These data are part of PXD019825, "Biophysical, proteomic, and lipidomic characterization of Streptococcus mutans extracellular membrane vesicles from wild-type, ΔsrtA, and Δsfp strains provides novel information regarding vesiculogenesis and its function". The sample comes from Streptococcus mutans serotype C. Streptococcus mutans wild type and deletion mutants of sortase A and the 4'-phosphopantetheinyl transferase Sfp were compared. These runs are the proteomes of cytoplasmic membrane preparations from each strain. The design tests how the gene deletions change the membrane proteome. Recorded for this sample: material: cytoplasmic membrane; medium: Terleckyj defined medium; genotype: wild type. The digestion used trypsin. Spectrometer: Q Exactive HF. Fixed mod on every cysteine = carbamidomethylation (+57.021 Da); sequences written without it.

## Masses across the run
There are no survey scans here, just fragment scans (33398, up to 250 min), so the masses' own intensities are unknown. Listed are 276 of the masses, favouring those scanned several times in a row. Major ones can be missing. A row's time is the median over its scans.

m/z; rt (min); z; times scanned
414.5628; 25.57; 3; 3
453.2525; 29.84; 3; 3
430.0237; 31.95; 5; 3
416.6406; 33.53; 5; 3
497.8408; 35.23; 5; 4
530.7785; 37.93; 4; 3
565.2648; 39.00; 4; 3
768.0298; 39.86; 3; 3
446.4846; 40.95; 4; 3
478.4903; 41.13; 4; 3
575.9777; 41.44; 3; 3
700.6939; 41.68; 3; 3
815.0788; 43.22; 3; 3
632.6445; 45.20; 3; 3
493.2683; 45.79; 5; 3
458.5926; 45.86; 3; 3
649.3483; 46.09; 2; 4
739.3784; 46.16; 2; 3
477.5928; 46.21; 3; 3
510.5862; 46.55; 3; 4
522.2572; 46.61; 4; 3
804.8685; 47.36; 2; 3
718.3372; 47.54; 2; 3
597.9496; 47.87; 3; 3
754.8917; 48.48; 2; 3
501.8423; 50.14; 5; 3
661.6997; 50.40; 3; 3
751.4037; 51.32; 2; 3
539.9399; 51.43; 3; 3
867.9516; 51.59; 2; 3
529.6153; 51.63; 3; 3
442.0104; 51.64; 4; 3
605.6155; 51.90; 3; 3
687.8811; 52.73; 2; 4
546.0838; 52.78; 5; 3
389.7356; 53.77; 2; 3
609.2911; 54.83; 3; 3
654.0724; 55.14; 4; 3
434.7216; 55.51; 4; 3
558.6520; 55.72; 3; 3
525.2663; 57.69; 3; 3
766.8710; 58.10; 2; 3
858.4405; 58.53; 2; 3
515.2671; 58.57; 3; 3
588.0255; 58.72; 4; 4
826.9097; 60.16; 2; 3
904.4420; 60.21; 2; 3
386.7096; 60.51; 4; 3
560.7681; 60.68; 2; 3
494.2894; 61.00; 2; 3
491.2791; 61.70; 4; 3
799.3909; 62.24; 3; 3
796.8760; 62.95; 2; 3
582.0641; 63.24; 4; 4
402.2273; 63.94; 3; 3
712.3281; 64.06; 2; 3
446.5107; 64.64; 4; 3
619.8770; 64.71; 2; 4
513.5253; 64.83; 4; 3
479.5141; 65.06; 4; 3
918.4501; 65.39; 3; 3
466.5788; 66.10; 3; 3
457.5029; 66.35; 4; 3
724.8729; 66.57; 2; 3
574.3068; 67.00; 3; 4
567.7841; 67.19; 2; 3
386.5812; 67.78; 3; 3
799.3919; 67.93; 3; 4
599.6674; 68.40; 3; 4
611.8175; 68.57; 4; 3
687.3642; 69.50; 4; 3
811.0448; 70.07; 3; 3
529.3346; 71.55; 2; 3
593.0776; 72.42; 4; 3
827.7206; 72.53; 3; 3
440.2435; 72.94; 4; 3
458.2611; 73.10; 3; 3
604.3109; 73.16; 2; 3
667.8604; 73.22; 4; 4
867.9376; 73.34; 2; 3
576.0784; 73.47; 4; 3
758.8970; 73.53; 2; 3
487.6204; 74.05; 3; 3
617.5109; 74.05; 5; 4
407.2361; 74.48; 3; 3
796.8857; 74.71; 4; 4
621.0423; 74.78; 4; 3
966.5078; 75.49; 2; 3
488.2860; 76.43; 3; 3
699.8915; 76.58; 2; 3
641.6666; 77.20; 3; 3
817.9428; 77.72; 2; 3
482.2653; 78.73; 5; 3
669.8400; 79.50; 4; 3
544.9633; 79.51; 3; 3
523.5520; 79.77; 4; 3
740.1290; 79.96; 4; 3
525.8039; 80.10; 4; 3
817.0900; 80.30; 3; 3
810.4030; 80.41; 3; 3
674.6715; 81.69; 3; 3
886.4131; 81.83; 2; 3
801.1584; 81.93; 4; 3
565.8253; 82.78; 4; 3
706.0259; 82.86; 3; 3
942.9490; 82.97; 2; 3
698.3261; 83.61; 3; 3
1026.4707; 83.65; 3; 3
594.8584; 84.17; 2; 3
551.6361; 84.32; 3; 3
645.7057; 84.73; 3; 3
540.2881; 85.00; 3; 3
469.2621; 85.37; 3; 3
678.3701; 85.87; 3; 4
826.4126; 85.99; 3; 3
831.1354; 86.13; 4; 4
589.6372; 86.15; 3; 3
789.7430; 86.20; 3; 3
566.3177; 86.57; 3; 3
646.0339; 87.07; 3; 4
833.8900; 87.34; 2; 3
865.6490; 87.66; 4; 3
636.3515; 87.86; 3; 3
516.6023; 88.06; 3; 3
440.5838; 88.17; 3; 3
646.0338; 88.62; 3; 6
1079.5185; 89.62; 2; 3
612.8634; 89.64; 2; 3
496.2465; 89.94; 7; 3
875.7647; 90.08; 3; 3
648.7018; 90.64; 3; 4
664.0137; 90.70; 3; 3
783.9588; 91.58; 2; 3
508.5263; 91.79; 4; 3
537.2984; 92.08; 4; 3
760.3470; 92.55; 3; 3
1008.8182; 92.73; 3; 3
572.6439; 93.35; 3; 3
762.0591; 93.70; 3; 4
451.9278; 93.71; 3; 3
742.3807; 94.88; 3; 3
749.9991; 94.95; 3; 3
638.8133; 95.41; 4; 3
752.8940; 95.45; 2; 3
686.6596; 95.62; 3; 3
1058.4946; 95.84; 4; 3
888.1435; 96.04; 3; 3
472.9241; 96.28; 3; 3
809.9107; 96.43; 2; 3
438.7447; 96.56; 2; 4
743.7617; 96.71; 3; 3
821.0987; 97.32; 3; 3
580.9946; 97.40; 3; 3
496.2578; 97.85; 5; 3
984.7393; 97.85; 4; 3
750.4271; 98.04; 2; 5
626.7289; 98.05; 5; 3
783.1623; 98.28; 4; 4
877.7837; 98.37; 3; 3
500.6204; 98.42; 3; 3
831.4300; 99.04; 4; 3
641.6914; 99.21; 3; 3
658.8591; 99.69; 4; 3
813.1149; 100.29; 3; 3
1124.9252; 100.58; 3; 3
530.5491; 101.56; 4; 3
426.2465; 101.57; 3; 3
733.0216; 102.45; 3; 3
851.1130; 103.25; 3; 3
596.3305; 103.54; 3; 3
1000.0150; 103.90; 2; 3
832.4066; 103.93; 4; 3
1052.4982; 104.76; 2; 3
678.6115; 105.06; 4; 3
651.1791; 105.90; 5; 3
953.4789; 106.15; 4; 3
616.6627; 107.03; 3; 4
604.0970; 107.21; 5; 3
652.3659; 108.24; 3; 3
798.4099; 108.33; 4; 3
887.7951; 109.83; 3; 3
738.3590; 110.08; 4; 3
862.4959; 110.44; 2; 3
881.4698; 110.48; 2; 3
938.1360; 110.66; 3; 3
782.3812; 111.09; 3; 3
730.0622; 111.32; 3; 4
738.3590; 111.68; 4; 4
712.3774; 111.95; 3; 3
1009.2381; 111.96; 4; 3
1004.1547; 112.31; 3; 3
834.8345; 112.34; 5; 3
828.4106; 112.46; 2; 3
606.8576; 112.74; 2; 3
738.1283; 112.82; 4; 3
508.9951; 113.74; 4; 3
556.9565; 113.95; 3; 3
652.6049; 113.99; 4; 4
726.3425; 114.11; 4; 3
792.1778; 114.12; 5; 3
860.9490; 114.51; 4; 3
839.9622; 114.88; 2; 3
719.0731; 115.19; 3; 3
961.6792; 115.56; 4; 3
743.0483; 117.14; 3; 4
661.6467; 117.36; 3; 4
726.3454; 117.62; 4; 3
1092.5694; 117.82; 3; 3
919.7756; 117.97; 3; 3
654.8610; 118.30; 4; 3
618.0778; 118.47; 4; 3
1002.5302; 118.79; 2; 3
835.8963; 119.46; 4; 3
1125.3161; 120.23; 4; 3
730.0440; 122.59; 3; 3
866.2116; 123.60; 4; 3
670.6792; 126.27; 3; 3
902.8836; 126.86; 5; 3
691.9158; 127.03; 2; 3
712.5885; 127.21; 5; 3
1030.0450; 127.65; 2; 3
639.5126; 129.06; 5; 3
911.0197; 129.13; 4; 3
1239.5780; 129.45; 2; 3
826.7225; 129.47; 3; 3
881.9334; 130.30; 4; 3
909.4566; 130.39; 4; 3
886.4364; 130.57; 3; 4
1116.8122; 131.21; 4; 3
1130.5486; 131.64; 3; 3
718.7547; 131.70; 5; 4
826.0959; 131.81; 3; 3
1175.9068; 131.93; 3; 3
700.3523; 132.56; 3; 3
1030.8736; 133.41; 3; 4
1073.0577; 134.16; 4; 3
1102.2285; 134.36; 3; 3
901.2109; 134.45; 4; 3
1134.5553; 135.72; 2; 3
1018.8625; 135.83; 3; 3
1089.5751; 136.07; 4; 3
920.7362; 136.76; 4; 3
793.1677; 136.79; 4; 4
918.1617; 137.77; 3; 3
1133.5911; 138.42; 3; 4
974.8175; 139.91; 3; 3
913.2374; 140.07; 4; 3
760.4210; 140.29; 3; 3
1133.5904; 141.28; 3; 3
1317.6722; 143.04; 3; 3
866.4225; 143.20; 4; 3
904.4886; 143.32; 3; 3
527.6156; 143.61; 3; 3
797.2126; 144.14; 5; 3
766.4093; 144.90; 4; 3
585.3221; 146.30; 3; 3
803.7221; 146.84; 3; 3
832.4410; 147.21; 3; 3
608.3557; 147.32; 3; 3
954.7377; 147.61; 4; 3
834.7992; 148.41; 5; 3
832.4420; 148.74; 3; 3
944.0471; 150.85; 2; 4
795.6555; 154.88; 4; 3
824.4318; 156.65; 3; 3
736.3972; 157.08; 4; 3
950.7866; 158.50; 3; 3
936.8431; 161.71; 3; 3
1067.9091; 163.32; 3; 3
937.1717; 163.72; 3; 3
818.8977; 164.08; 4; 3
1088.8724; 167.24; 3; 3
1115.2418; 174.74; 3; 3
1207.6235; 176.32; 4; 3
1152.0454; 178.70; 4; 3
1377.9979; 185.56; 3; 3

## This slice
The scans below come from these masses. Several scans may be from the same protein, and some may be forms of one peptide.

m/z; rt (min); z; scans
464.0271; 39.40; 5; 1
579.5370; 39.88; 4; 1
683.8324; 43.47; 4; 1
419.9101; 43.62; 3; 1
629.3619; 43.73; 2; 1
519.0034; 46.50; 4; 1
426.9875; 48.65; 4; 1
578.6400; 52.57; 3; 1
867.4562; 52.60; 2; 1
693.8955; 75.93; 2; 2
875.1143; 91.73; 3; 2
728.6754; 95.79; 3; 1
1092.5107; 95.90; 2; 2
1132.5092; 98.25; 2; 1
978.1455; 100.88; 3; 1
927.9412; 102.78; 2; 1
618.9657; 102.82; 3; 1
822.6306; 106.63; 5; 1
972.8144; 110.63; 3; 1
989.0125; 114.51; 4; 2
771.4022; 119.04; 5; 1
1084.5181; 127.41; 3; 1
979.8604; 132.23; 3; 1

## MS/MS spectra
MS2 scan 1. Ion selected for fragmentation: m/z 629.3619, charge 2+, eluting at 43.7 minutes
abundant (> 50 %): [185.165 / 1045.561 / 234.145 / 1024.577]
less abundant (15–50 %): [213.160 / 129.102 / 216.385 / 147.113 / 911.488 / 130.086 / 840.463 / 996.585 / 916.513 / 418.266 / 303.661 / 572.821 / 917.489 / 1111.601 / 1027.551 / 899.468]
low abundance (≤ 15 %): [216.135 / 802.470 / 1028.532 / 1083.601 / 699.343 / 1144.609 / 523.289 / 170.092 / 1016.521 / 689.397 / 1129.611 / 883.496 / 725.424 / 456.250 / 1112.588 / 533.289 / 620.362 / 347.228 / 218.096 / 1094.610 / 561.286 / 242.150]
Matched peaks: 147.113 = y1 | 234.145 = y2 | 347.228 = y3 | 418.266 = y4 | 533.289 = y5 | 689.397 = y6 | 802.470 = y7 | 916.513 = y8 | 1045.561 = y9 | 523.289 = y9^2 | 572.821 = y10^2 | 213.160 = b2 | 456.250 = b4 | 725.424 = b6 | 840.463 = b7 | 911.488 = b8 | 1024.577 = b9 | 1111.601 = b10 | 129.102 = y1-H2O | 130.086 = y1-NH3 | 216.135 = y2-H2O | 1027.551 = y9-H2O | 1028.532 = y9-NH3 | 185.165 = a2 | 883.496 = a8 | 996.585 = a9 | 620.362 = prec-H2O^2
Leading candidate: LVENIRDALSK
Assignment confidence: very high
Protein: Zinc ABC transporter substrate-binding protein AdcA (IGS65_001820, A0AAX1K462)

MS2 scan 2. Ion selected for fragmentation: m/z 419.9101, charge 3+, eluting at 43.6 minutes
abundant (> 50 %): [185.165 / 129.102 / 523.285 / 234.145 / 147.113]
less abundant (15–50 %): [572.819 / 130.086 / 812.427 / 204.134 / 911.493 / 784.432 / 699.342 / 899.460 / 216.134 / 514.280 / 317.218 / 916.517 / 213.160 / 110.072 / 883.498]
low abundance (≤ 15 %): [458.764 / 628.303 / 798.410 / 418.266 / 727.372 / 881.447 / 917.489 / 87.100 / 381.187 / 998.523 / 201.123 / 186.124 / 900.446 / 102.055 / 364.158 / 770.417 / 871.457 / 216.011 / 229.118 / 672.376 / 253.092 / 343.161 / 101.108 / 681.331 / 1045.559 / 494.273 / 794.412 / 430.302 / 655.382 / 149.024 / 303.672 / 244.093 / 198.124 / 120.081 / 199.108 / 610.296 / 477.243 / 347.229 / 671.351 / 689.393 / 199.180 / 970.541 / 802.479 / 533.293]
The same neutral mass as scan 1, at another charge and at about the same time. The peaks in common include scan 1's y4, y5, y6, y7, y8, y9, y9^2 and y10^2.
Matched peaks: 147.113 = y1 | 234.145 = y2 | 347.229 = y3 | 418.266 = y4 | 533.293 = y5 | 689.393 = y6 | 802.479 = y7 | 916.517 = y8 | 458.764 = y8^2 | 1045.559 = y9 | 523.285 = y9^2 | 572.819 = y10^2 | 213.160 = b2 | 911.493 = b8 | 129.102 = y1-H2O | 130.086 = y1-NH3 | 216.134 = y2-H2O | 201.123 = y4-NH3^2 | 514.280 = y9-H2O^2 | 185.165 = a2 | 883.498 = a8 | 229.118 = int VE | 244.093 = int EN | 343.161 = int VEN | 101.108 = K immonium | 102.055 = E immonium
Leading candidate: LVENIRDALSK
Assignment confidence: very high
Protein: Zinc ABC transporter substrate-binding protein AdcA (IGS65_001820, A0AAX1K462)
Probably co-isolated: KDHLLGLKENVIIGK (4+), giving 204.134 = y2 | 317.218 = y3 | 381.187 = b3 | 430.302 = y4 | 494.273 = b4

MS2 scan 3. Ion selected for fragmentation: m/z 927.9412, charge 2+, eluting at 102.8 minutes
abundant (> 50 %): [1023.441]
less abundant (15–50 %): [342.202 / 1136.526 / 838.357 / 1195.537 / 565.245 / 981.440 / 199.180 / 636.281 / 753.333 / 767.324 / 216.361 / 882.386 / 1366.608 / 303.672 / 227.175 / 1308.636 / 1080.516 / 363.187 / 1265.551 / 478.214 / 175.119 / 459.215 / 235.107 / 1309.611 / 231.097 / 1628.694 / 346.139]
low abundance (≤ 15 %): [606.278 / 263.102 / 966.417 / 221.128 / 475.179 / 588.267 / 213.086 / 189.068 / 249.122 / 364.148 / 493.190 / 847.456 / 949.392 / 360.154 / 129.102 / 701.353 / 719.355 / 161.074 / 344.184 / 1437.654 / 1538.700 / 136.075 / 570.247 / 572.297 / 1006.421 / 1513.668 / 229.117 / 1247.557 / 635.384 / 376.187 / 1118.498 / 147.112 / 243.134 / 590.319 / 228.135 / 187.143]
Matched peaks: 147.112 = y1 | 363.187 = y3 | 478.214 = y4 | 565.245 = y5 | 636.281 = y6 | 767.324 = y7 | 838.357 = y8 | 966.417 = y9 | 1023.441 = y10 | 1136.526 = y11 | 1265.551 = y12 | 1366.608 = y13 | 1513.668 = y14 | 1628.694 = y15 | 227.175 = b2 | 342.202 = b3 | 590.319 = b5 | 719.355 = b6 | 129.102 = y1-H2O | 949.392 = y9-NH3 | 1006.421 = y10-NH3 | 1118.498 = y11-H2O | 1247.557 = y12-H2O | 572.297 = b5-H2O | 701.353 = b6-H2O | 199.180 = a2 | 213.086 = int TE-H2O | 221.128 = int FT-CO | 229.117 = int LD | 231.097 = int TE | 235.107 = int DF-CO | 243.134 = int EL | 249.122 = int FT | 263.102 = int DF | 346.139 = int DFT-H2O | 364.148 = int DFT | 376.187 = int LDF | 493.190 = int DFTE
Leading candidate: ILDFTELGQAMASDSEK
Assignment confidence: very high
Protein: ABC transporter, ATP-binding protein (SMU_370, Q8DVU5)
Probably co-isolated: GMETELDVVEGMQFDR (2+), giving 175.119 = y1 | 189.068 = b2 | 753.333 = y6 | 981.440 = y8 | 1080.516 = y9 | 1195.537 = y10 | 1437.654 = y12

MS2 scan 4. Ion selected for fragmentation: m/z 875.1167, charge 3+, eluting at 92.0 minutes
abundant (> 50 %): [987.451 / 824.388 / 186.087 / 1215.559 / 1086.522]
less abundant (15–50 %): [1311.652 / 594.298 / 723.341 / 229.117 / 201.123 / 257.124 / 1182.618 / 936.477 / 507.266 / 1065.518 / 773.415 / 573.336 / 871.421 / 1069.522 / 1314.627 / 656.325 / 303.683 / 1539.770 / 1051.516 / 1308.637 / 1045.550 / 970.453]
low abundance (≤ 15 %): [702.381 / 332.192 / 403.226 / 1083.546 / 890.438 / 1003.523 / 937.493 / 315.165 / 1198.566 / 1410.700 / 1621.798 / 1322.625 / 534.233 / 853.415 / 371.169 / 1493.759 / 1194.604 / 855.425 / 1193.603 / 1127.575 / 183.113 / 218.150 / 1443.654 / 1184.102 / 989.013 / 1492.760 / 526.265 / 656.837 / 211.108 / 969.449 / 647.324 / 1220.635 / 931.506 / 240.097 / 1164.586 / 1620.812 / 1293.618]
Matched peaks: 218.150 = y2 | 332.192 = y3 | 403.226 = y4 | 573.336 = y6 | 702.381 = y7 | 773.415 = y8 | 936.477 = y9 | 1065.518 = y10 | 1193.603 = y11 | 1308.637 = y12 | 1492.760 = y14 | 1620.812 = y15 | 931.506 = y17^2 | 989.013 = y18^2 | 1045.550 = y19^2 | 1184.102 = y21^2 | 186.087 = b2 | 257.124 = b3 | 371.169 = b4 | 534.233 = b5 | 647.324 = b6 | 890.438 = b8 | 1003.523 = b9 | 201.123 = y2-NH3 | 315.165 = y3-NH3 | 240.097 = b3-NH3 | 1194.604 = b22-H2O^2 | 1493.759 = y14+i
Leading candidate: NAANYIDKLQALDKEYAEGLANAK
Assignment confidence: very high
Protein: Zinc ABC transporter substrate-binding protein AdcA (IGS65_001820, A0AAX1K462)
Probably co-isolated: EVLDSRGNPTLEVEVYTESGAFGR (3+), giving 229.117 = b2 | 507.266 = y5 | 594.298 = y6 | 723.341 = y7 | 824.388 = y8 | 871.421 = b8 | 987.451 = y9 | 1069.522 = b10 | 1086.522 = y10 | 1215.559 = y11 | 1311.652 = b12 | 1314.627 = y12 | 1539.770 = b14

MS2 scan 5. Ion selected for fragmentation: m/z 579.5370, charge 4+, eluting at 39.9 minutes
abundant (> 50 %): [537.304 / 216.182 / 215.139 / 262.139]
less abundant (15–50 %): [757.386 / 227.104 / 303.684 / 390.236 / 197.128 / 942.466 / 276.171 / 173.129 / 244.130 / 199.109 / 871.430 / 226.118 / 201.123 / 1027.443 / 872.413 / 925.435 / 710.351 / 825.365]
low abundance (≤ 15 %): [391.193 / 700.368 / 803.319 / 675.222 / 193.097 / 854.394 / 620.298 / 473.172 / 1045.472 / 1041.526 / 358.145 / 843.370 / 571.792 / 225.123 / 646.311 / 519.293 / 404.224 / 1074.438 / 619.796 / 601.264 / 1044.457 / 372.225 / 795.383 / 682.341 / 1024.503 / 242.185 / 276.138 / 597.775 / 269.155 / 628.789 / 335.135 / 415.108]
Matched peaks: 262.139 = y2 | 390.236 = y3 | 537.304 = y4 | 269.155 = y4^2 | 700.368 = y5 | 757.386 = y6 | 871.430 = y7 | 942.466 = y8 | 1041.526 = y9 | 571.792 = y10^2 | 244.130 = y2-H2O | 372.225 = y3-H2O | 519.293 = y4-H2O | 854.394 = y7-NH3 | 925.435 = y8-NH3 | 1024.503 = y9-NH3 | 225.123 = b2-H2O | 710.351 = b6-H2O | 1027.443 = b9-H2O | 628.789 = b11-H2O^2 | 215.139 = a2 | 173.129 = int TV-CO | 199.109 = int PE-CO | 201.123 = int TV | 227.104 = int PE | 242.185 = int IK | 276.171 = int FK | 335.135 = int NGY | 358.145 = int PEM | 473.172 = int PEMD
Leading candidate: EIKPEMDSDKTVANGYFKDK
Assignment confidence: high
Protein: Zinc ABC transporter substrate-binding protein AdcA (IGS65_001820, A0AAX1K462)

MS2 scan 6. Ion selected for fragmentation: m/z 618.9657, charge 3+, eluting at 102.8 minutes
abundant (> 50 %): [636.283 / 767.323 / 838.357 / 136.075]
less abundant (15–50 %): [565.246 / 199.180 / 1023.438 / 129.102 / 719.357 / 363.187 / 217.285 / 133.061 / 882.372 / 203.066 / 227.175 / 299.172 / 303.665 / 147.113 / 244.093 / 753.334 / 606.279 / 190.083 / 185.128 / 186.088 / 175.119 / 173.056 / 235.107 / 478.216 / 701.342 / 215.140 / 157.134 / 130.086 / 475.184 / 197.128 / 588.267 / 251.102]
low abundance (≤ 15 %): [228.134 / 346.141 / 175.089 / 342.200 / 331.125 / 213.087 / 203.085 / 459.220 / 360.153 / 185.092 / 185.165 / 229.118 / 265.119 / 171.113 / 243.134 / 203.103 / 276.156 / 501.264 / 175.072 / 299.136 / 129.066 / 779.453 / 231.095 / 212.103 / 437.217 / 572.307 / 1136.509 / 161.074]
Same neutral mass as scan 3, at another charge and at about the same time. Shared peaks include that scan's y1, y3, y4, y5, y6, y7, y8 and y10.
Matched peaks: 147.113 = y1 | 276.156 = y2 | 363.187 = y3 | 478.216 = y4 | 565.246 = y5 | 636.283 = y6 | 767.323 = y7 | 838.357 = y8 | 1023.438 = y10 | 227.175 = b2 | 342.200 = b3 | 719.357 = b6 | 129.102 = y1-H2O | 130.086 = y1-NH3 | 231.095 = y4-NH3^2 | 572.307 = b5-H2O | 701.342 = b6-H2O | 199.180 = a2 | 171.113 = int LG | 175.072 = int SD-CO | 175.089 = int AM-CO | 186.088 = int GQ | 203.066 = int SD | 203.085 = int AM | 215.140 = int EL-CO | 229.118 = int LD | 243.134 = int EL | 299.172 = int LGQ
Leading candidate: ILDFTELGQAMASDSEK
Assignment confidence: very high
Protein: ABC transporter, ATP-binding protein (SMU_370, Q8DVU5)

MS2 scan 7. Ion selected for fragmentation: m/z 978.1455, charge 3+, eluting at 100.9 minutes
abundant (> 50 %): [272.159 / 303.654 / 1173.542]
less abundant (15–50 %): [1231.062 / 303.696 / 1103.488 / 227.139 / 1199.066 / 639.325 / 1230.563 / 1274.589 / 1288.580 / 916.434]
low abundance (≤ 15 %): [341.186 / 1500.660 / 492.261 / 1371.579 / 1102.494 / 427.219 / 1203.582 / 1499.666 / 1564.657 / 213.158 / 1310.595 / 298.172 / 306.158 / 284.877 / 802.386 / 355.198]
Matched peaks: 306.158 = y2 | 492.261 = y4 | 639.325 = y5 | 802.386 = y6 | 916.434 = y7 | 1102.494 = y9 | 1173.542 = y10 | 1288.580 = y11 | 1230.563 = y21^2 | 272.159 = b3 | 213.158 = int VL | 298.172 = int LSP | 427.219 = int SPLE | 1103.488 = y9+i | 1231.062 = y21^2+i
Leading candidate: TAVLSPLESLTQKQM[Oxidation]DAGENYFSVMR via the M+1 peak
Assignment confidence: very low
Close rivals: TAVLSPLESLTQKQ[Deamidated]M[Oxidation]DAGENYFSVMR [very low]; TAVLSPLESLTQ[Deamidated]KQM[Oxidation]DAGENYFSVMR [very low]
The extra dalton could be deamidation or an isotope peak.
Protein: Zinc ABC transporter substrate-binding protein AdcA (IGS65_001820, A0AAX1K462)

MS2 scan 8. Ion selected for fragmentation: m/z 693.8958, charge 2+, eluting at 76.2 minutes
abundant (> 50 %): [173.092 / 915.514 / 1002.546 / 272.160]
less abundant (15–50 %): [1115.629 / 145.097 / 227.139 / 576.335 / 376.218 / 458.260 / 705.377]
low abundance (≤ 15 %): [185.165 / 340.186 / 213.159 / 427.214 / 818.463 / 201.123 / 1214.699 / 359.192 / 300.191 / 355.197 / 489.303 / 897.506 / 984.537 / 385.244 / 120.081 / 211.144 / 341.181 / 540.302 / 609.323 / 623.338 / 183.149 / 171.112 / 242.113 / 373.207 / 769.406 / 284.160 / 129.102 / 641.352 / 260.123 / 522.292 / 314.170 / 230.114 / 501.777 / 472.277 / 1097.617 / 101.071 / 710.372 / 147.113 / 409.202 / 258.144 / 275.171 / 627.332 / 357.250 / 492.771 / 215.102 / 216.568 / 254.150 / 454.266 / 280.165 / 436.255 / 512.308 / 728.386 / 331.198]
Matched peaks: 147.113 = y1 | 275.171 = y2 | 376.218 = y3 | 489.303 = y4 | 576.335 = y5 | 705.377 = y6 | 818.463 = y7 | 915.514 = y8 | 458.260 = y8^2 | 1002.546 = y9 | 501.777 = y9^2 | 1115.629 = y10 | 1214.699 = y11 | 173.092 = b2 | 272.160 = b3 | 385.244 = b4 | 472.277 = b5 | 129.102 = y1-H2O | 258.144 = y2-NH3 | 359.192 = y3-NH3 | 897.506 = y8-H2O | 984.537 = y9-H2O | 492.771 = y9-H2O^2 | 1097.617 = y10-H2O | 254.150 = b3-H2O | 454.266 = b5-H2O | 145.097 = a2 | 357.250 = a4 | 171.112 = int AV | 183.149 = int PL-CO | 185.165 = int VL-CO | 201.123 = int LS | 211.144 = int PL | 213.159 = int VL | 230.114 = int TQ | 300.191 = int VLS | 340.186 = int PLE | 540.302 = int PLESL | 641.352 = int PLESLT | 101.071 = Q immonium
Leading candidate: TAVLSPLESLTQK
Assignment confidence: very high
Protein: Zinc ABC transporter substrate-binding protein AdcA (IGS65_001820, A0AAX1K462)

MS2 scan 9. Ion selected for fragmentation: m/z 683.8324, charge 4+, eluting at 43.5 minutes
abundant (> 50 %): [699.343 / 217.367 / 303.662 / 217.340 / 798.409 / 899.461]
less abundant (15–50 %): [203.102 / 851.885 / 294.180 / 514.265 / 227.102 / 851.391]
Matched peaks: 294.180 = y2 | 514.265 = y4 | 699.343 = y6 | 798.409 = y7 | 899.461 = y8 | 851.391 = y15^2 | 203.102 = b2 | 227.102 = int PE | 851.885 = y15^2+i
Leading candidate: TTDSAGKEIKPEMDSDKTVANGYFK
Assignment confidence: high
Protein: Zinc ABC transporter substrate-binding protein AdcA (IGS65_001820, A0AAX1K462)

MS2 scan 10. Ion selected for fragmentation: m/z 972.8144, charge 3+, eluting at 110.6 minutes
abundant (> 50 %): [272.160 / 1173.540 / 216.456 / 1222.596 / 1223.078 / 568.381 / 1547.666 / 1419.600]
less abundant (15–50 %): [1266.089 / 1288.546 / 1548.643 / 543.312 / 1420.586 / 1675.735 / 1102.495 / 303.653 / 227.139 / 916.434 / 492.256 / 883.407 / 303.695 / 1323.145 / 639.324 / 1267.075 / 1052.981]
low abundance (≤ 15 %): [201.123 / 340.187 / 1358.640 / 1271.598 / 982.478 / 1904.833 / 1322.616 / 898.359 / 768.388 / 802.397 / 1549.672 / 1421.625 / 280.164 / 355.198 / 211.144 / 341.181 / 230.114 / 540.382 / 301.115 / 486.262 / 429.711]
Matched peaks: 492.256 = y4 | 639.324 = y5 | 802.397 = y6 | 916.434 = y7 | 1102.495 = y9 | 1173.540 = y10 | 1288.546 = y11 | 1419.600 = y12 | 1547.666 = y13 | 1675.735 = y14 | 1904.833 = y16 | 1052.981 = y18^2 | 1222.596 = y21^2 | 1266.089 = y22^2 | 1322.616 = y23^2 | 272.160 = b3 | 201.123 = int LS | 211.144 = int PL | 230.114 = int TQ | 301.115 = int GEN | 340.187 = int PLE | 486.262 = int TQKQ
Leading candidate: TAVLSPLESLTQKQMDAGENYFSVMR via the M+1 peak
Assignment confidence: very high
Protein: Zinc ABC transporter substrate-binding protein AdcA (IGS65_001820, A0AAX1K462)

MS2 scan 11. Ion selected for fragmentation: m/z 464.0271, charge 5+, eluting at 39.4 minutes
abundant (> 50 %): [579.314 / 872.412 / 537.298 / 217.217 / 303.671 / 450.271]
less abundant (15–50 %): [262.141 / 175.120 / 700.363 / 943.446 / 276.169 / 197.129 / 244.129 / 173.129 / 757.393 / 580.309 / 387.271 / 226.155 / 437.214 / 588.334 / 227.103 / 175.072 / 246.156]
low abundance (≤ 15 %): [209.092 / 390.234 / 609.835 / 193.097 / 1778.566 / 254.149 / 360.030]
Relative to scan 5, this peptide measures about 0.98 Da heavier. Shared peaks include that scan's y2, y3, y4, y5 and y6. Shifted by that mass: scan 5's y7 to 872.412, y8 to 943.446.
Matched peaks: 262.141 = y2 | 390.234 = y3 | 537.298 = y4 | 700.363 = y5 | 757.393 = y6 | 872.412 = y7 | 943.446 = y8 | 244.129 = y2-H2O | 450.271 = b4-H2O | 579.314 = b5-H2O | 209.092 = int PE-H2O | 226.155 = int KP | 227.103 = int PE | 276.169 = int FK
Leading candidate: EIKPEMDSDKTVAN[Deamidated]GYFKDK
Assignment confidence: high
Protein: Zinc ABC transporter substrate-binding protein AdcA (IGS65_001820, A0AAX1K462)

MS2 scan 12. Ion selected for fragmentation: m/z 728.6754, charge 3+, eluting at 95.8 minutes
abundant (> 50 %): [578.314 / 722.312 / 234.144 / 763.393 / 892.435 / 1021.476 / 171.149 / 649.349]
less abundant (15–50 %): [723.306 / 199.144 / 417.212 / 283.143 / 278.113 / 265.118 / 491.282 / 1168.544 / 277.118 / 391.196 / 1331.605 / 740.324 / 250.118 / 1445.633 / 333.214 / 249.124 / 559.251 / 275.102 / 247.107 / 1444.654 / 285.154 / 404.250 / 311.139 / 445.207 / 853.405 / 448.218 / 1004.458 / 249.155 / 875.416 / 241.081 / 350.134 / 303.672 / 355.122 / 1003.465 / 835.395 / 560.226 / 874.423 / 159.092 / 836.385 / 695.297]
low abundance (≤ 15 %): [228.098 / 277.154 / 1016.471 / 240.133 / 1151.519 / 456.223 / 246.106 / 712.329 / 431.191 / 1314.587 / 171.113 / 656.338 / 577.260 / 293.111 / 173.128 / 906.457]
Matched peaks: 234.144 = y2 | 333.214 = y3 | 404.250 = y4 | 491.282 = y5 | 578.314 = y6 | 649.349 = y7 | 763.393 = y8 | 892.435 = y9 | 1021.476 = y10 | 1168.544 = y11 | 1331.605 = y12 | 293.111 = b2 | 350.134 = b3 | 577.260 = b5 | 740.324 = b6 | 853.405 = b7 | 1016.471 = b8 | 874.423 = y9-H2O | 875.416 = y9-NH3 | 1003.465 = y10-H2O | 1004.458 = y10-NH3 | 1151.519 = y11-NH3 | 1314.587 = y12-NH3 | 275.102 = b2-H2O | 445.207 = b4-H2O | 559.251 = b5-H2O | 722.312 = b6-H2O | 835.395 = b7-H2O | 836.385 = b7-NH3 | 265.118 = a2 | 712.329 = a6 | 171.113 = int GI | 228.098 = int ASS-H2O | 246.106 = int ASS | 249.124 = int FE-CO | 250.118 = int NY-CO | 277.118 = int FE | 277.154 = int YI | 278.113 = int NY | 283.143 = int YF-CO | 285.154 = int GIN | 311.139 = int YF | 391.196 = int INY | 448.218 = int YGIN
Leading candidate: EYGINYIYFEENASSAVSK
Assignment confidence: very high
Protein: Zinc ABC transporter substrate-binding protein AdcA (IGS65_001820, A0AAX1K462)

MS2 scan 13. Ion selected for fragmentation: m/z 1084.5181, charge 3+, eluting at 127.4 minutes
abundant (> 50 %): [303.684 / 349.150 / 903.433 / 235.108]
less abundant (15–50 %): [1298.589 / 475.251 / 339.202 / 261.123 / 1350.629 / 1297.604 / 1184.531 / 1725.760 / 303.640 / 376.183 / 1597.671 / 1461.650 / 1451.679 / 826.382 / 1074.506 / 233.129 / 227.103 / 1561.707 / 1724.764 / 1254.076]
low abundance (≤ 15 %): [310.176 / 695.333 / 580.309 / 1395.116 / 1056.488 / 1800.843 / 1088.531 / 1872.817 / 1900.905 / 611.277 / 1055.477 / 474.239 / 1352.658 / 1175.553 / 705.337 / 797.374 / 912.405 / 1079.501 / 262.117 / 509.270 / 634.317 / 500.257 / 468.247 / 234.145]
Matched peaks: 310.176 = y2 | 611.277 = y4 | 797.374 = y6 | 912.405 = y7 | 1297.604 = y11 | 1088.531 = b9 | 1175.553 = b10 | 1451.679 = b12
Leading candidate: LSDWSGKWQSIYPYLENGTLDSVWDYK via the M+1 peak
Assignment confidence: low
Close rivals: LSDWSGKWQSIYPYLEN[Deamidated]GTLDSVWDYK [low]
The extra dalton could be deamidation or an isotope peak.
Protein: Zinc ABC transporter substrate-binding protein AdcA (IGS65_001820, A0AAX1K462)

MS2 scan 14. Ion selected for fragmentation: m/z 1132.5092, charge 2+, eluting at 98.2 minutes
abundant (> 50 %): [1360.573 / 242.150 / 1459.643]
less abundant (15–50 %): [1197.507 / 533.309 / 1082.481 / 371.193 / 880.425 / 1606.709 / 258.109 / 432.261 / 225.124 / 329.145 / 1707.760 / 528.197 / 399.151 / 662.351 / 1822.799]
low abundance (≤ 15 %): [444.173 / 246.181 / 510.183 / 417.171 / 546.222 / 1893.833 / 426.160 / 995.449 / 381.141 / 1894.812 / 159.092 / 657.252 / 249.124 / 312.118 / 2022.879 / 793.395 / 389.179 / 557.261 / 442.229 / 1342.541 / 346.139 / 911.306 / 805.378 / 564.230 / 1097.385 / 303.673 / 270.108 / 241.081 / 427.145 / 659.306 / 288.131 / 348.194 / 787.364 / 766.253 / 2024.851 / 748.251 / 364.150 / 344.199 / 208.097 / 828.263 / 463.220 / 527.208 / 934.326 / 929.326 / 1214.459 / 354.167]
Matched peaks: 246.181 = y2 | 432.261 = y3 | 533.309 = y4 | 662.351 = y5 | 793.395 = y6 | 880.425 = y7 | 995.449 = y8 | 1082.481 = y9 | 1197.507 = y10 | 1360.573 = y11 | 1459.643 = y12 | 1606.709 = y13 | 1707.760 = y14 | 1822.799 = y15 | 1893.833 = y16 | 2022.879 = y17 | 242.150 = b2 | 371.193 = b3 | 442.229 = b4 | 557.261 = b5 | 805.378 = b7 | 225.124 = b2-NH3 | 354.167 = b3-NH3 | 787.364 = b7-H2O | 249.124 = int TF | 258.109 = int QE | 329.145 = int QEA | 346.139 = int DTF-H2O | 348.194 = int TFV | 364.150 = int DTF | 444.173 = int QEAD | 463.220 = int DTFV | 159.092 = W immonium
Leading candidate: IQEADTFVYDSDSMETWVK
Assignment confidence: very high
Protein: Zinc ABC transporter substrate-binding protein AdcA (IGS65_001820, A0AAX1K462)

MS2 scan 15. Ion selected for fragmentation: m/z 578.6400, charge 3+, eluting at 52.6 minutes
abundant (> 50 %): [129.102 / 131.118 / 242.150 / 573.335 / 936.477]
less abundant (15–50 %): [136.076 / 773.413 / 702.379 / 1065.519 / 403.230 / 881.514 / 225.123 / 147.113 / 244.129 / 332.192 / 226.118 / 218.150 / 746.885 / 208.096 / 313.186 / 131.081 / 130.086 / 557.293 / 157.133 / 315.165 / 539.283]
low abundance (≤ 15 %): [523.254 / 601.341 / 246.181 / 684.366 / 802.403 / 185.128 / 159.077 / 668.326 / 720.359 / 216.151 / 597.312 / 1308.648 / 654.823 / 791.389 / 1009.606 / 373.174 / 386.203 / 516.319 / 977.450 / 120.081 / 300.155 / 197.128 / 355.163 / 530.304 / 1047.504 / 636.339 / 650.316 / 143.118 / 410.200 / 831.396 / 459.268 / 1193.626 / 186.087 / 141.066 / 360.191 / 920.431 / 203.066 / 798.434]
Against scan 4, this peptide measures about 889.43 Da lighter. Recurring here: that scan's y3, y4, y6, y7, y8, y9, y10 and y12.
Matched peaks: 147.113 = y1 | 218.150 = y2 | 332.192 = y3 | 403.230 = y4 | 516.319 = y5 | 573.335 = y6 | 702.379 = y7 | 773.413 = y8 | 936.477 = y9 | 1065.519 = y10 | 597.312 = y11^2 | 1308.648 = y12 | 654.823 = y12^2 | 746.885 = y14^2 | 242.150 = b2 | 313.186 = b3 | 798.434 = b7 | 129.102 = y1-H2O | 130.086 = y1-NH3 | 315.165 = y3-NH3 | 386.203 = y4-NH3 | 684.366 = y7-H2O | 1047.504 = y10-H2O | 802.403 = y15-NH3^2 | 225.123 = b2-NH3 | 157.133 = int AL-CO | 185.128 = int AL | 186.087 = int AN | 244.129 = int DK | 300.155 = int ALD | 355.163 = int DKE-H2O | 373.174 = int DKE | 136.076 = Y immonium
Leading candidate: LQALDKEYAEGLANAK
Assignment confidence: very high
Protein: Zinc ABC transporter substrate-binding protein AdcA (IGS65_001820, A0AAX1K462)

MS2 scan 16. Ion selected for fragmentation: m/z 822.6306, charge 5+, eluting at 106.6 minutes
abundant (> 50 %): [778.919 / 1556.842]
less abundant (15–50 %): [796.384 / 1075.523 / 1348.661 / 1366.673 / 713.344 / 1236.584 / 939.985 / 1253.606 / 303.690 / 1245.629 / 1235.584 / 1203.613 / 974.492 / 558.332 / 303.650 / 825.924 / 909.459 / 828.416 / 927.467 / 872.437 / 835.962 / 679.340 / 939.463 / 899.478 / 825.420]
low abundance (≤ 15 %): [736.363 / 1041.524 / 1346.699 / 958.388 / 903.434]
Matched peaks: 558.332 = y5 | 903.434 = y8 | 974.492 = y9 | 1075.523 = y10 | 1346.699 = y13 | 1556.842 = y15 | 778.919 = y15^2 | 899.478 = y17^2 | 1245.629 = b11 | 825.420 = b15^2 | 939.463 = b17^2 | 825.924 = b15^2+i
Leading candidate: QKSFVTQHAAFGYLALDYGLTQIPITGLTAESEPSAKR
Assignment confidence: low
Protein: Zinc ABC transporter substrate-binding protein AdcA (IGS65_001820, A0AAX1K462), if the peptide is right

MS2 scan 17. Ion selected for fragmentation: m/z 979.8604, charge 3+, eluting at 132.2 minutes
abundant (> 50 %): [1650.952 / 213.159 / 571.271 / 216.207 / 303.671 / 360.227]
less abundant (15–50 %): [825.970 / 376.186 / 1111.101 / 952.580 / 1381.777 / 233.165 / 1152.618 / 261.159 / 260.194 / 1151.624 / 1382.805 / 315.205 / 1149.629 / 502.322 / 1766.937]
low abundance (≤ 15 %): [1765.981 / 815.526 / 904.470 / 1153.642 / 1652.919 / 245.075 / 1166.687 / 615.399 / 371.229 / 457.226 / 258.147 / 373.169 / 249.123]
Matched peaks: 260.194 = y2 | 502.322 = y4 | 615.399 = y5 | 815.526 = y7 | 952.580 = y8 | 1650.952 = y15 | 825.970 = y15^2 | 1765.981 = y16 | 1111.101 = y21^2 | 213.159 = b2 | 360.227 = b3 | 371.229 = y3-H2O | 233.165 = int LF-CO | 245.075 = int DE | 258.147 = int SGL | 261.159 = int LF | 373.169 = int SGLD | 376.186 = int FLD | 571.271 = int PTSGLD
Leading candidate: VLFLDEPTSGLDPATSQTIHSLILELK
Assignment confidence: high
Protein: ABC transporter, ATP-binding protein (SMU_370, Q8DVU5)

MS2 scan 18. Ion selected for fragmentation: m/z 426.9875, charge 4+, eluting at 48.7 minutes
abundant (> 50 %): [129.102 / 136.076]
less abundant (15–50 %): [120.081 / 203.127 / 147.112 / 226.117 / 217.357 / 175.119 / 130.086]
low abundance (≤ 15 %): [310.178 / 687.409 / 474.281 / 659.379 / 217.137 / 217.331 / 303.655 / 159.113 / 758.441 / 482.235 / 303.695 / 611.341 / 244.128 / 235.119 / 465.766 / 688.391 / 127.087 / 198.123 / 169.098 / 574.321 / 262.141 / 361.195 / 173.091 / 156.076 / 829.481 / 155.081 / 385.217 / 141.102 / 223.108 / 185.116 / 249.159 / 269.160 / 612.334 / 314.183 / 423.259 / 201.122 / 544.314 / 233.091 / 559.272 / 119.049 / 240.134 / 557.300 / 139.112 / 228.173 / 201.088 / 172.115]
Matched peaks: 147.112 = y1 | 262.141 = y2 | 574.321 = y5 | 687.409 = y6 | 465.766 = y8^2 | 314.183 = b3 | 385.217 = b4 | 129.102 = y1-H2O | 130.086 = y1-NH3 | 244.128 = y2-H2O | 557.300 = y5-NH3 | 226.117 = b2-NH3 | 482.235 = b5-NH3 | 136.076 = Y immonium
Leading candidate: KNAANYIDKLQALDK
Assignment confidence: very high
Protein: Zinc ABC transporter substrate-binding protein AdcA (IGS65_001820, A0AAX1K462)

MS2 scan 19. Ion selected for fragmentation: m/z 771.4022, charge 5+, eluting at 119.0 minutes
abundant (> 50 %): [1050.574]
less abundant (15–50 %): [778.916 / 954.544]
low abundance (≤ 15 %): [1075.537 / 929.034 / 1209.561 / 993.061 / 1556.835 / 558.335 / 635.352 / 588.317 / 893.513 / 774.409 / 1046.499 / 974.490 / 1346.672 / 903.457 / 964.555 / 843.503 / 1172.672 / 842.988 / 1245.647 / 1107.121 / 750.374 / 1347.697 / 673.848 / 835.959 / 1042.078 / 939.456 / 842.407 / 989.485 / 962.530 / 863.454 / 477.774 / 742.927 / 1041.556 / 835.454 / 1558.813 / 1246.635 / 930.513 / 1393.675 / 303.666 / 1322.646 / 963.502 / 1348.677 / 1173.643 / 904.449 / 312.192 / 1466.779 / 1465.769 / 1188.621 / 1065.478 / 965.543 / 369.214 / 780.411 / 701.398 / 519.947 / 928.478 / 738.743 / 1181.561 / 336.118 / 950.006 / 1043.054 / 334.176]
Matched peaks: 558.335 = y5 | 774.409 = y7 | 903.457 = y8 | 974.490 = y9 | 1075.537 = y10 | 1188.621 = y11 | 1245.647 = y12 | 1346.672 = y13 | 673.848 = y13^2 | 1556.835 = y15 | 778.916 = y15^2 | 835.454 = y16^2 | 950.006 = y18^2 | 334.176 = b3 | 842.407 = b8 | 989.485 = b9 | 1046.499 = b10 | 1209.561 = b11 | 1322.646 = b12 | 1393.675 = b13 | 1466.779 = b28-H2O^2 | 312.192 = int PIT | 336.118 = int DYG | 369.214 = int PITG | 835.959 = y16^2+i
Leading candidate: SFVTQHAAFGYLALDYGLTQIPITGLTAESEPSAKR
Assignment confidence: very high
Protein: Zinc ABC transporter substrate-binding protein AdcA (IGS65_001820, A0AAX1K462)

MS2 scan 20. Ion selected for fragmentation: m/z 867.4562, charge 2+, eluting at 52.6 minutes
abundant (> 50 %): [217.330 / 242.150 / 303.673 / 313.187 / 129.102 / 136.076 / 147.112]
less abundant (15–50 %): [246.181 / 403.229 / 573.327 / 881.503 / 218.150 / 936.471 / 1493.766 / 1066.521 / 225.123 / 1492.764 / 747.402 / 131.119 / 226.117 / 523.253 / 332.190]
Same neutral mass as scan 15, in a different charge state and at about the same time. The peaks in common include that scan's b2, b3, y1, y2, y3, y4, y6 and y9.
Matched peaks: 147.112 = y1 | 218.150 = y2 | 332.190 = y3 | 403.229 = y4 | 573.327 = y6 | 936.471 = y9 | 1492.764 = y14 | 242.150 = b2 | 313.187 = b3 | 129.102 = y1-H2O | 225.123 = b2-NH3 | 136.076 = Y immonium | 1493.766 = y14+i
Leading candidate: LQALDKEYAEGLANAK
Assignment confidence: very high
Protein: Zinc ABC transporter substrate-binding protein AdcA (IGS65_001820, A0AAX1K462)

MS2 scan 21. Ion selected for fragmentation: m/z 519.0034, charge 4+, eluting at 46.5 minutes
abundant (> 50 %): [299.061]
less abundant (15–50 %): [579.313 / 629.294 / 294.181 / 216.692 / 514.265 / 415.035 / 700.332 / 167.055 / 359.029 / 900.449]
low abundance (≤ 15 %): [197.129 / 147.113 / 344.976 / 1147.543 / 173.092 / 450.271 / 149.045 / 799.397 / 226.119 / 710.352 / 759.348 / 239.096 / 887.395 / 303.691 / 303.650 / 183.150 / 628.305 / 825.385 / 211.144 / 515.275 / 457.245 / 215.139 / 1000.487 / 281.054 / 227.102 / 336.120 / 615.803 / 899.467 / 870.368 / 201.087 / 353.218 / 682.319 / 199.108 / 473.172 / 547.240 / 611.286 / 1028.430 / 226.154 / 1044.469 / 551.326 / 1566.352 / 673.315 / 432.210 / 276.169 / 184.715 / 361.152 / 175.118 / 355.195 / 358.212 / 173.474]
Compared with scan 11, this peptide measures about 243.11 Da lighter. Shifted by that mass: that scan's y4 to 294.181 (y2 here), y5 to 457.245 (y3 here), y6 to 514.265 (y4 here), y7 to 629.294 (y5 here), y8 to 700.332 (y6 here).
Matched peaks: 147.113 = y1 | 294.181 = y2 | 457.245 = y3 | 514.265 = y4 | 629.294 = y5 | 700.332 = y6 | 799.397 = y7 | 900.449 = y8 | 615.803 = y11^2 | 673.315 = y12^2 | 276.169 = y2-H2O | 353.218 = b3-H2O | 450.271 = b4-H2O | 579.313 = b5-H2O | 710.352 = b6-H2O | 825.385 = b7-H2O | 1028.430 = b9-NH3 | 215.139 = a2 | 336.120 = int N[Deamidated]GY | 355.195 = int KPE | 432.210 = int SDKT | 473.172 = int PEMD
Leading candidate: EIKPEMDSDKTVAN[Deamidated]GYFK
Assignment confidence: very high
Protein: Zinc ABC transporter substrate-binding protein AdcA (IGS65_001820, A0AAX1K462)

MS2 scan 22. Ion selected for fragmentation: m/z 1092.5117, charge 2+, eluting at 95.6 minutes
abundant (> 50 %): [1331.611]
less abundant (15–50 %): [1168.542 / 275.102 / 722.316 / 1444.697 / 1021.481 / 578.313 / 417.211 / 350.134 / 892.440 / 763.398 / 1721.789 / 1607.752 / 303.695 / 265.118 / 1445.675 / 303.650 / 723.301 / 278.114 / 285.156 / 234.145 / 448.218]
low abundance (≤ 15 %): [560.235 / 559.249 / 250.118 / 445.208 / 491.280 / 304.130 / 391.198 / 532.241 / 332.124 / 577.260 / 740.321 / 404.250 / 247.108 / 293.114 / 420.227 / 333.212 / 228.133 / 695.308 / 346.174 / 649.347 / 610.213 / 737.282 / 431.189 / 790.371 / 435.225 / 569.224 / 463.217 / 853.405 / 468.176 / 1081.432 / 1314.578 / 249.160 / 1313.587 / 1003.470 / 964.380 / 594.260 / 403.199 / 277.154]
The same neutral mass as scan 12, at another charge and at about the same time. Shared peaks include that scan's y5, y6, y7, y8, y9, y10, y11 and y12.
Matched peaks: 234.145 = y2 | 333.212 = y3 | 404.250 = y4 | 491.280 = y5 | 578.313 = y6 | 649.347 = y7 | 763.398 = y8 | 892.440 = y9 | 1021.481 = y10 | 1168.542 = y11 | 1331.611 = y12 | 1444.697 = y13 | 1607.752 = y14 | 1721.789 = y15 | 293.114 = b2 | 350.134 = b3 | 463.217 = b4 | 577.260 = b5 | 740.321 = b6 | 853.405 = b7 | 1003.470 = y10-H2O | 1313.587 = y12-H2O | 1314.578 = y12-NH3 | 275.102 = b2-H2O | 332.124 = b3-H2O | 445.208 = b4-H2O | 559.249 = b5-H2O | 560.235 = b5-NH3 | 722.316 = b6-H2O | 723.301 = b6-NH3 | 265.118 = a2 | 435.225 = a4 | 228.133 = int IN | 249.160 = int YI-CO | 250.118 = int NY-CO | 277.154 = int YI | 278.114 = int NY | 285.156 = int GIN | 391.198 = int INY | 448.218 = int YGIN | 569.224 = int YFEE
Leading candidate: EYGINYIYFEENASSAVSK
Assignment confidence: very high
Protein: Zinc ABC transporter substrate-binding protein AdcA (IGS65_001820, A0AAX1K462)

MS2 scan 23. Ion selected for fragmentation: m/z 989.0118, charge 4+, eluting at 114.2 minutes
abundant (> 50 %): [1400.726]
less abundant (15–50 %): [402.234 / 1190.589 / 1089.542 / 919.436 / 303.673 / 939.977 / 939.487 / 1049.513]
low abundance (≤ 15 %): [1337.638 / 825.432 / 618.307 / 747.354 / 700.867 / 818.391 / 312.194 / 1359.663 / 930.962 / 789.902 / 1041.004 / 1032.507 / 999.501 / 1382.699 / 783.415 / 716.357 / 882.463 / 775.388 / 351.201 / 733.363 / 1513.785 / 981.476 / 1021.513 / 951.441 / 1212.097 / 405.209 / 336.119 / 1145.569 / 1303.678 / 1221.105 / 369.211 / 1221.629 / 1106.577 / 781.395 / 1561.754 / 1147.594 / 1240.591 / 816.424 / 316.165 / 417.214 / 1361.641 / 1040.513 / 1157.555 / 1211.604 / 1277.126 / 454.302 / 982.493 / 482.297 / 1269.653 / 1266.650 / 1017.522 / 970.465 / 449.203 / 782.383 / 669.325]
Matched peaks: 402.234 = y4 | 618.307 = y6 | 747.354 = y7 | 818.391 = y8 | 919.436 = y9 | 1032.507 = y10 | 1089.542 = y11 | 1190.589 = y12 | 1303.678 = y13 | 1400.726 = y14 | 700.867 = y14^2 | 1513.785 = y15 | 733.363 = b13^2 | 789.902 = b14^2 | 825.432 = b15^2 | 939.487 = b17^2 | 1049.513 = b19^2 | 1269.653 = b36^3 | 1382.699 = y14-H2O | 1561.754 = b14-NH3 | 781.395 = b14-NH3^2 | 816.424 = b15-H2O^2 | 930.962 = b17-NH3^2 | 1040.513 = b19-H2O^2 | 1041.004 = b19-NH3^2 | 1147.594 = b21-H2O^2 | 1211.604 = b22-H2O^2 | 1212.097 = b22-NH3^2 | 312.194 = int PIT | 336.119 = int DYG | 369.211 = int PITG | 449.203 = int LDYG | 482.297 = int PITGL
Leading candidate: QKSFVTQHAAFGYLALDYGLTQIPITGLTAESEPSAK
Assignment confidence: high
Protein: Zinc ABC transporter substrate-binding protein AdcA (IGS65_001820, A0AAX1K462)

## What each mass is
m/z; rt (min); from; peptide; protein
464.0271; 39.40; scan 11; EIKPEMDSDKTVAN[Deamidated]GYFKDK; Zinc ABC transporter substrate-binding protein AdcA (A0AAX1K462)
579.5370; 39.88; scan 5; EIKPEMDSDKTVANGYFKDK; Zinc ABC transporter substrate-binding protein AdcA (A0AAX1K462)
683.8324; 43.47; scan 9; TTDSAGKEIKPEMDSDKTVANGYFK; Zinc ABC transporter substrate-binding protein AdcA (A0AAX1K462)
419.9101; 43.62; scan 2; LVENIRDALSK; Zinc ABC transporter substrate-binding protein AdcA (A0AAX1K462)
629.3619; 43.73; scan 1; LVENIRDALSK; Zinc ABC transporter substrate-binding protein AdcA (A0AAX1K462)
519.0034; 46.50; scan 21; EIKPEMDSDKTVAN[Deamidated]GYFK; Zinc ABC transporter substrate-binding protein AdcA (A0AAX1K462)
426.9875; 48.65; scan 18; KNAANYIDKLQALDK; Zinc ABC transporter substrate-binding protein AdcA (A0AAX1K462)
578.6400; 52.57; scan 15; LQALDKEYAEGLANAK; Zinc ABC transporter substrate-binding protein AdcA (A0AAX1K462)
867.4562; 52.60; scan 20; LQALDKEYAEGLANAK; Zinc ABC transporter substrate-binding protein AdcA (A0AAX1K462)
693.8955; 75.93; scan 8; TAVLSPLESLTQK; Zinc ABC transporter substrate-binding protein AdcA (A0AAX1K462)
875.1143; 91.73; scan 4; NAANYIDKLQALDKEYAEGLANAK; Zinc ABC transporter substrate-binding protein AdcA (A0AAX1K462)
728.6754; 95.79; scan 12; EYGINYIYFEENASSAVSK; Zinc ABC transporter substrate-binding protein AdcA (A0AAX1K462)
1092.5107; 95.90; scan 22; EYGINYIYFEENASSAVSK; Zinc ABC transporter substrate-binding protein AdcA (A0AAX1K462)
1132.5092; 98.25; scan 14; IQEADTFVYDSDSMETWVK; Zinc ABC transporter substrate-binding protein AdcA (A0AAX1K462)
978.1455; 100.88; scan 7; TAVLSPLESLTQKQM[Oxidation]DAGENYFSVMR via the M+1 peak (uncertain); Zinc ABC transporter substrate-binding protein AdcA (A0AAX1K462)
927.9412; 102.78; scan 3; ILDFTELGQAMASDSEK; ABC transporter, ATP-binding protein (Q8DVU5)
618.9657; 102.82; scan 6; ILDFTELGQAMASDSEK; ABC transporter, ATP-binding protein (Q8DVU5)
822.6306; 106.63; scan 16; QKSFVTQHAAFGYLALDYGLTQIPITGLTAESEPSAKR (uncertain); Zinc ABC transporter substrate-binding protein AdcA (A0AAX1K462), if the peptide is right
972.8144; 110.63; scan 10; TAVLSPLESLTQKQMDAGENYFSVMR via the M+1 peak; Zinc ABC transporter substrate-binding protein AdcA (A0AAX1K462)
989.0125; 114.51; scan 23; QKSFVTQHAAFGYLALDYGLTQIPITGLTAESEPSAK; Zinc ABC transporter substrate-binding protein AdcA (A0AAX1K462)
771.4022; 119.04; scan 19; SFVTQHAAFGYLALDYGLTQIPITGLTAESEPSAKR; Zinc ABC transporter substrate-binding protein AdcA (A0AAX1K462)
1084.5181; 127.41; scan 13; LSDWSGKWQSIYPYLENGTLDSVWDYK via the M+1 peak (uncertain); Zinc ABC transporter substrate-binding protein AdcA (A0AAX1K462)
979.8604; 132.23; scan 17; VLFLDEPTSGLDPATSQTIHSLILELK; ABC transporter, ATP-binding protein (Q8DVU5)

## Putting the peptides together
- Scans 1, 2, 4, 5, 7, 8, 9, 10, 11, 12, 13, 14, 15, 18, 19, 20, 21, 22 and 23: 14 peptides of Zinc ABC transporter substrate-binding protein AdcA (IGS65_001820, A0AAX1K462). These scans cover residues 82-100, 154-164, 175-237, 247-265, 275-300, 309-335 and 342-368 of its 505 residues. Scan 16 may belong here too.
- Scans 3, 6 and 17: 2 peptides of ABC transporter, ATP-binding protein (SMU_370, Q8DVU5). These scans cover residues 153-179 and 240-256 of its 281 residues.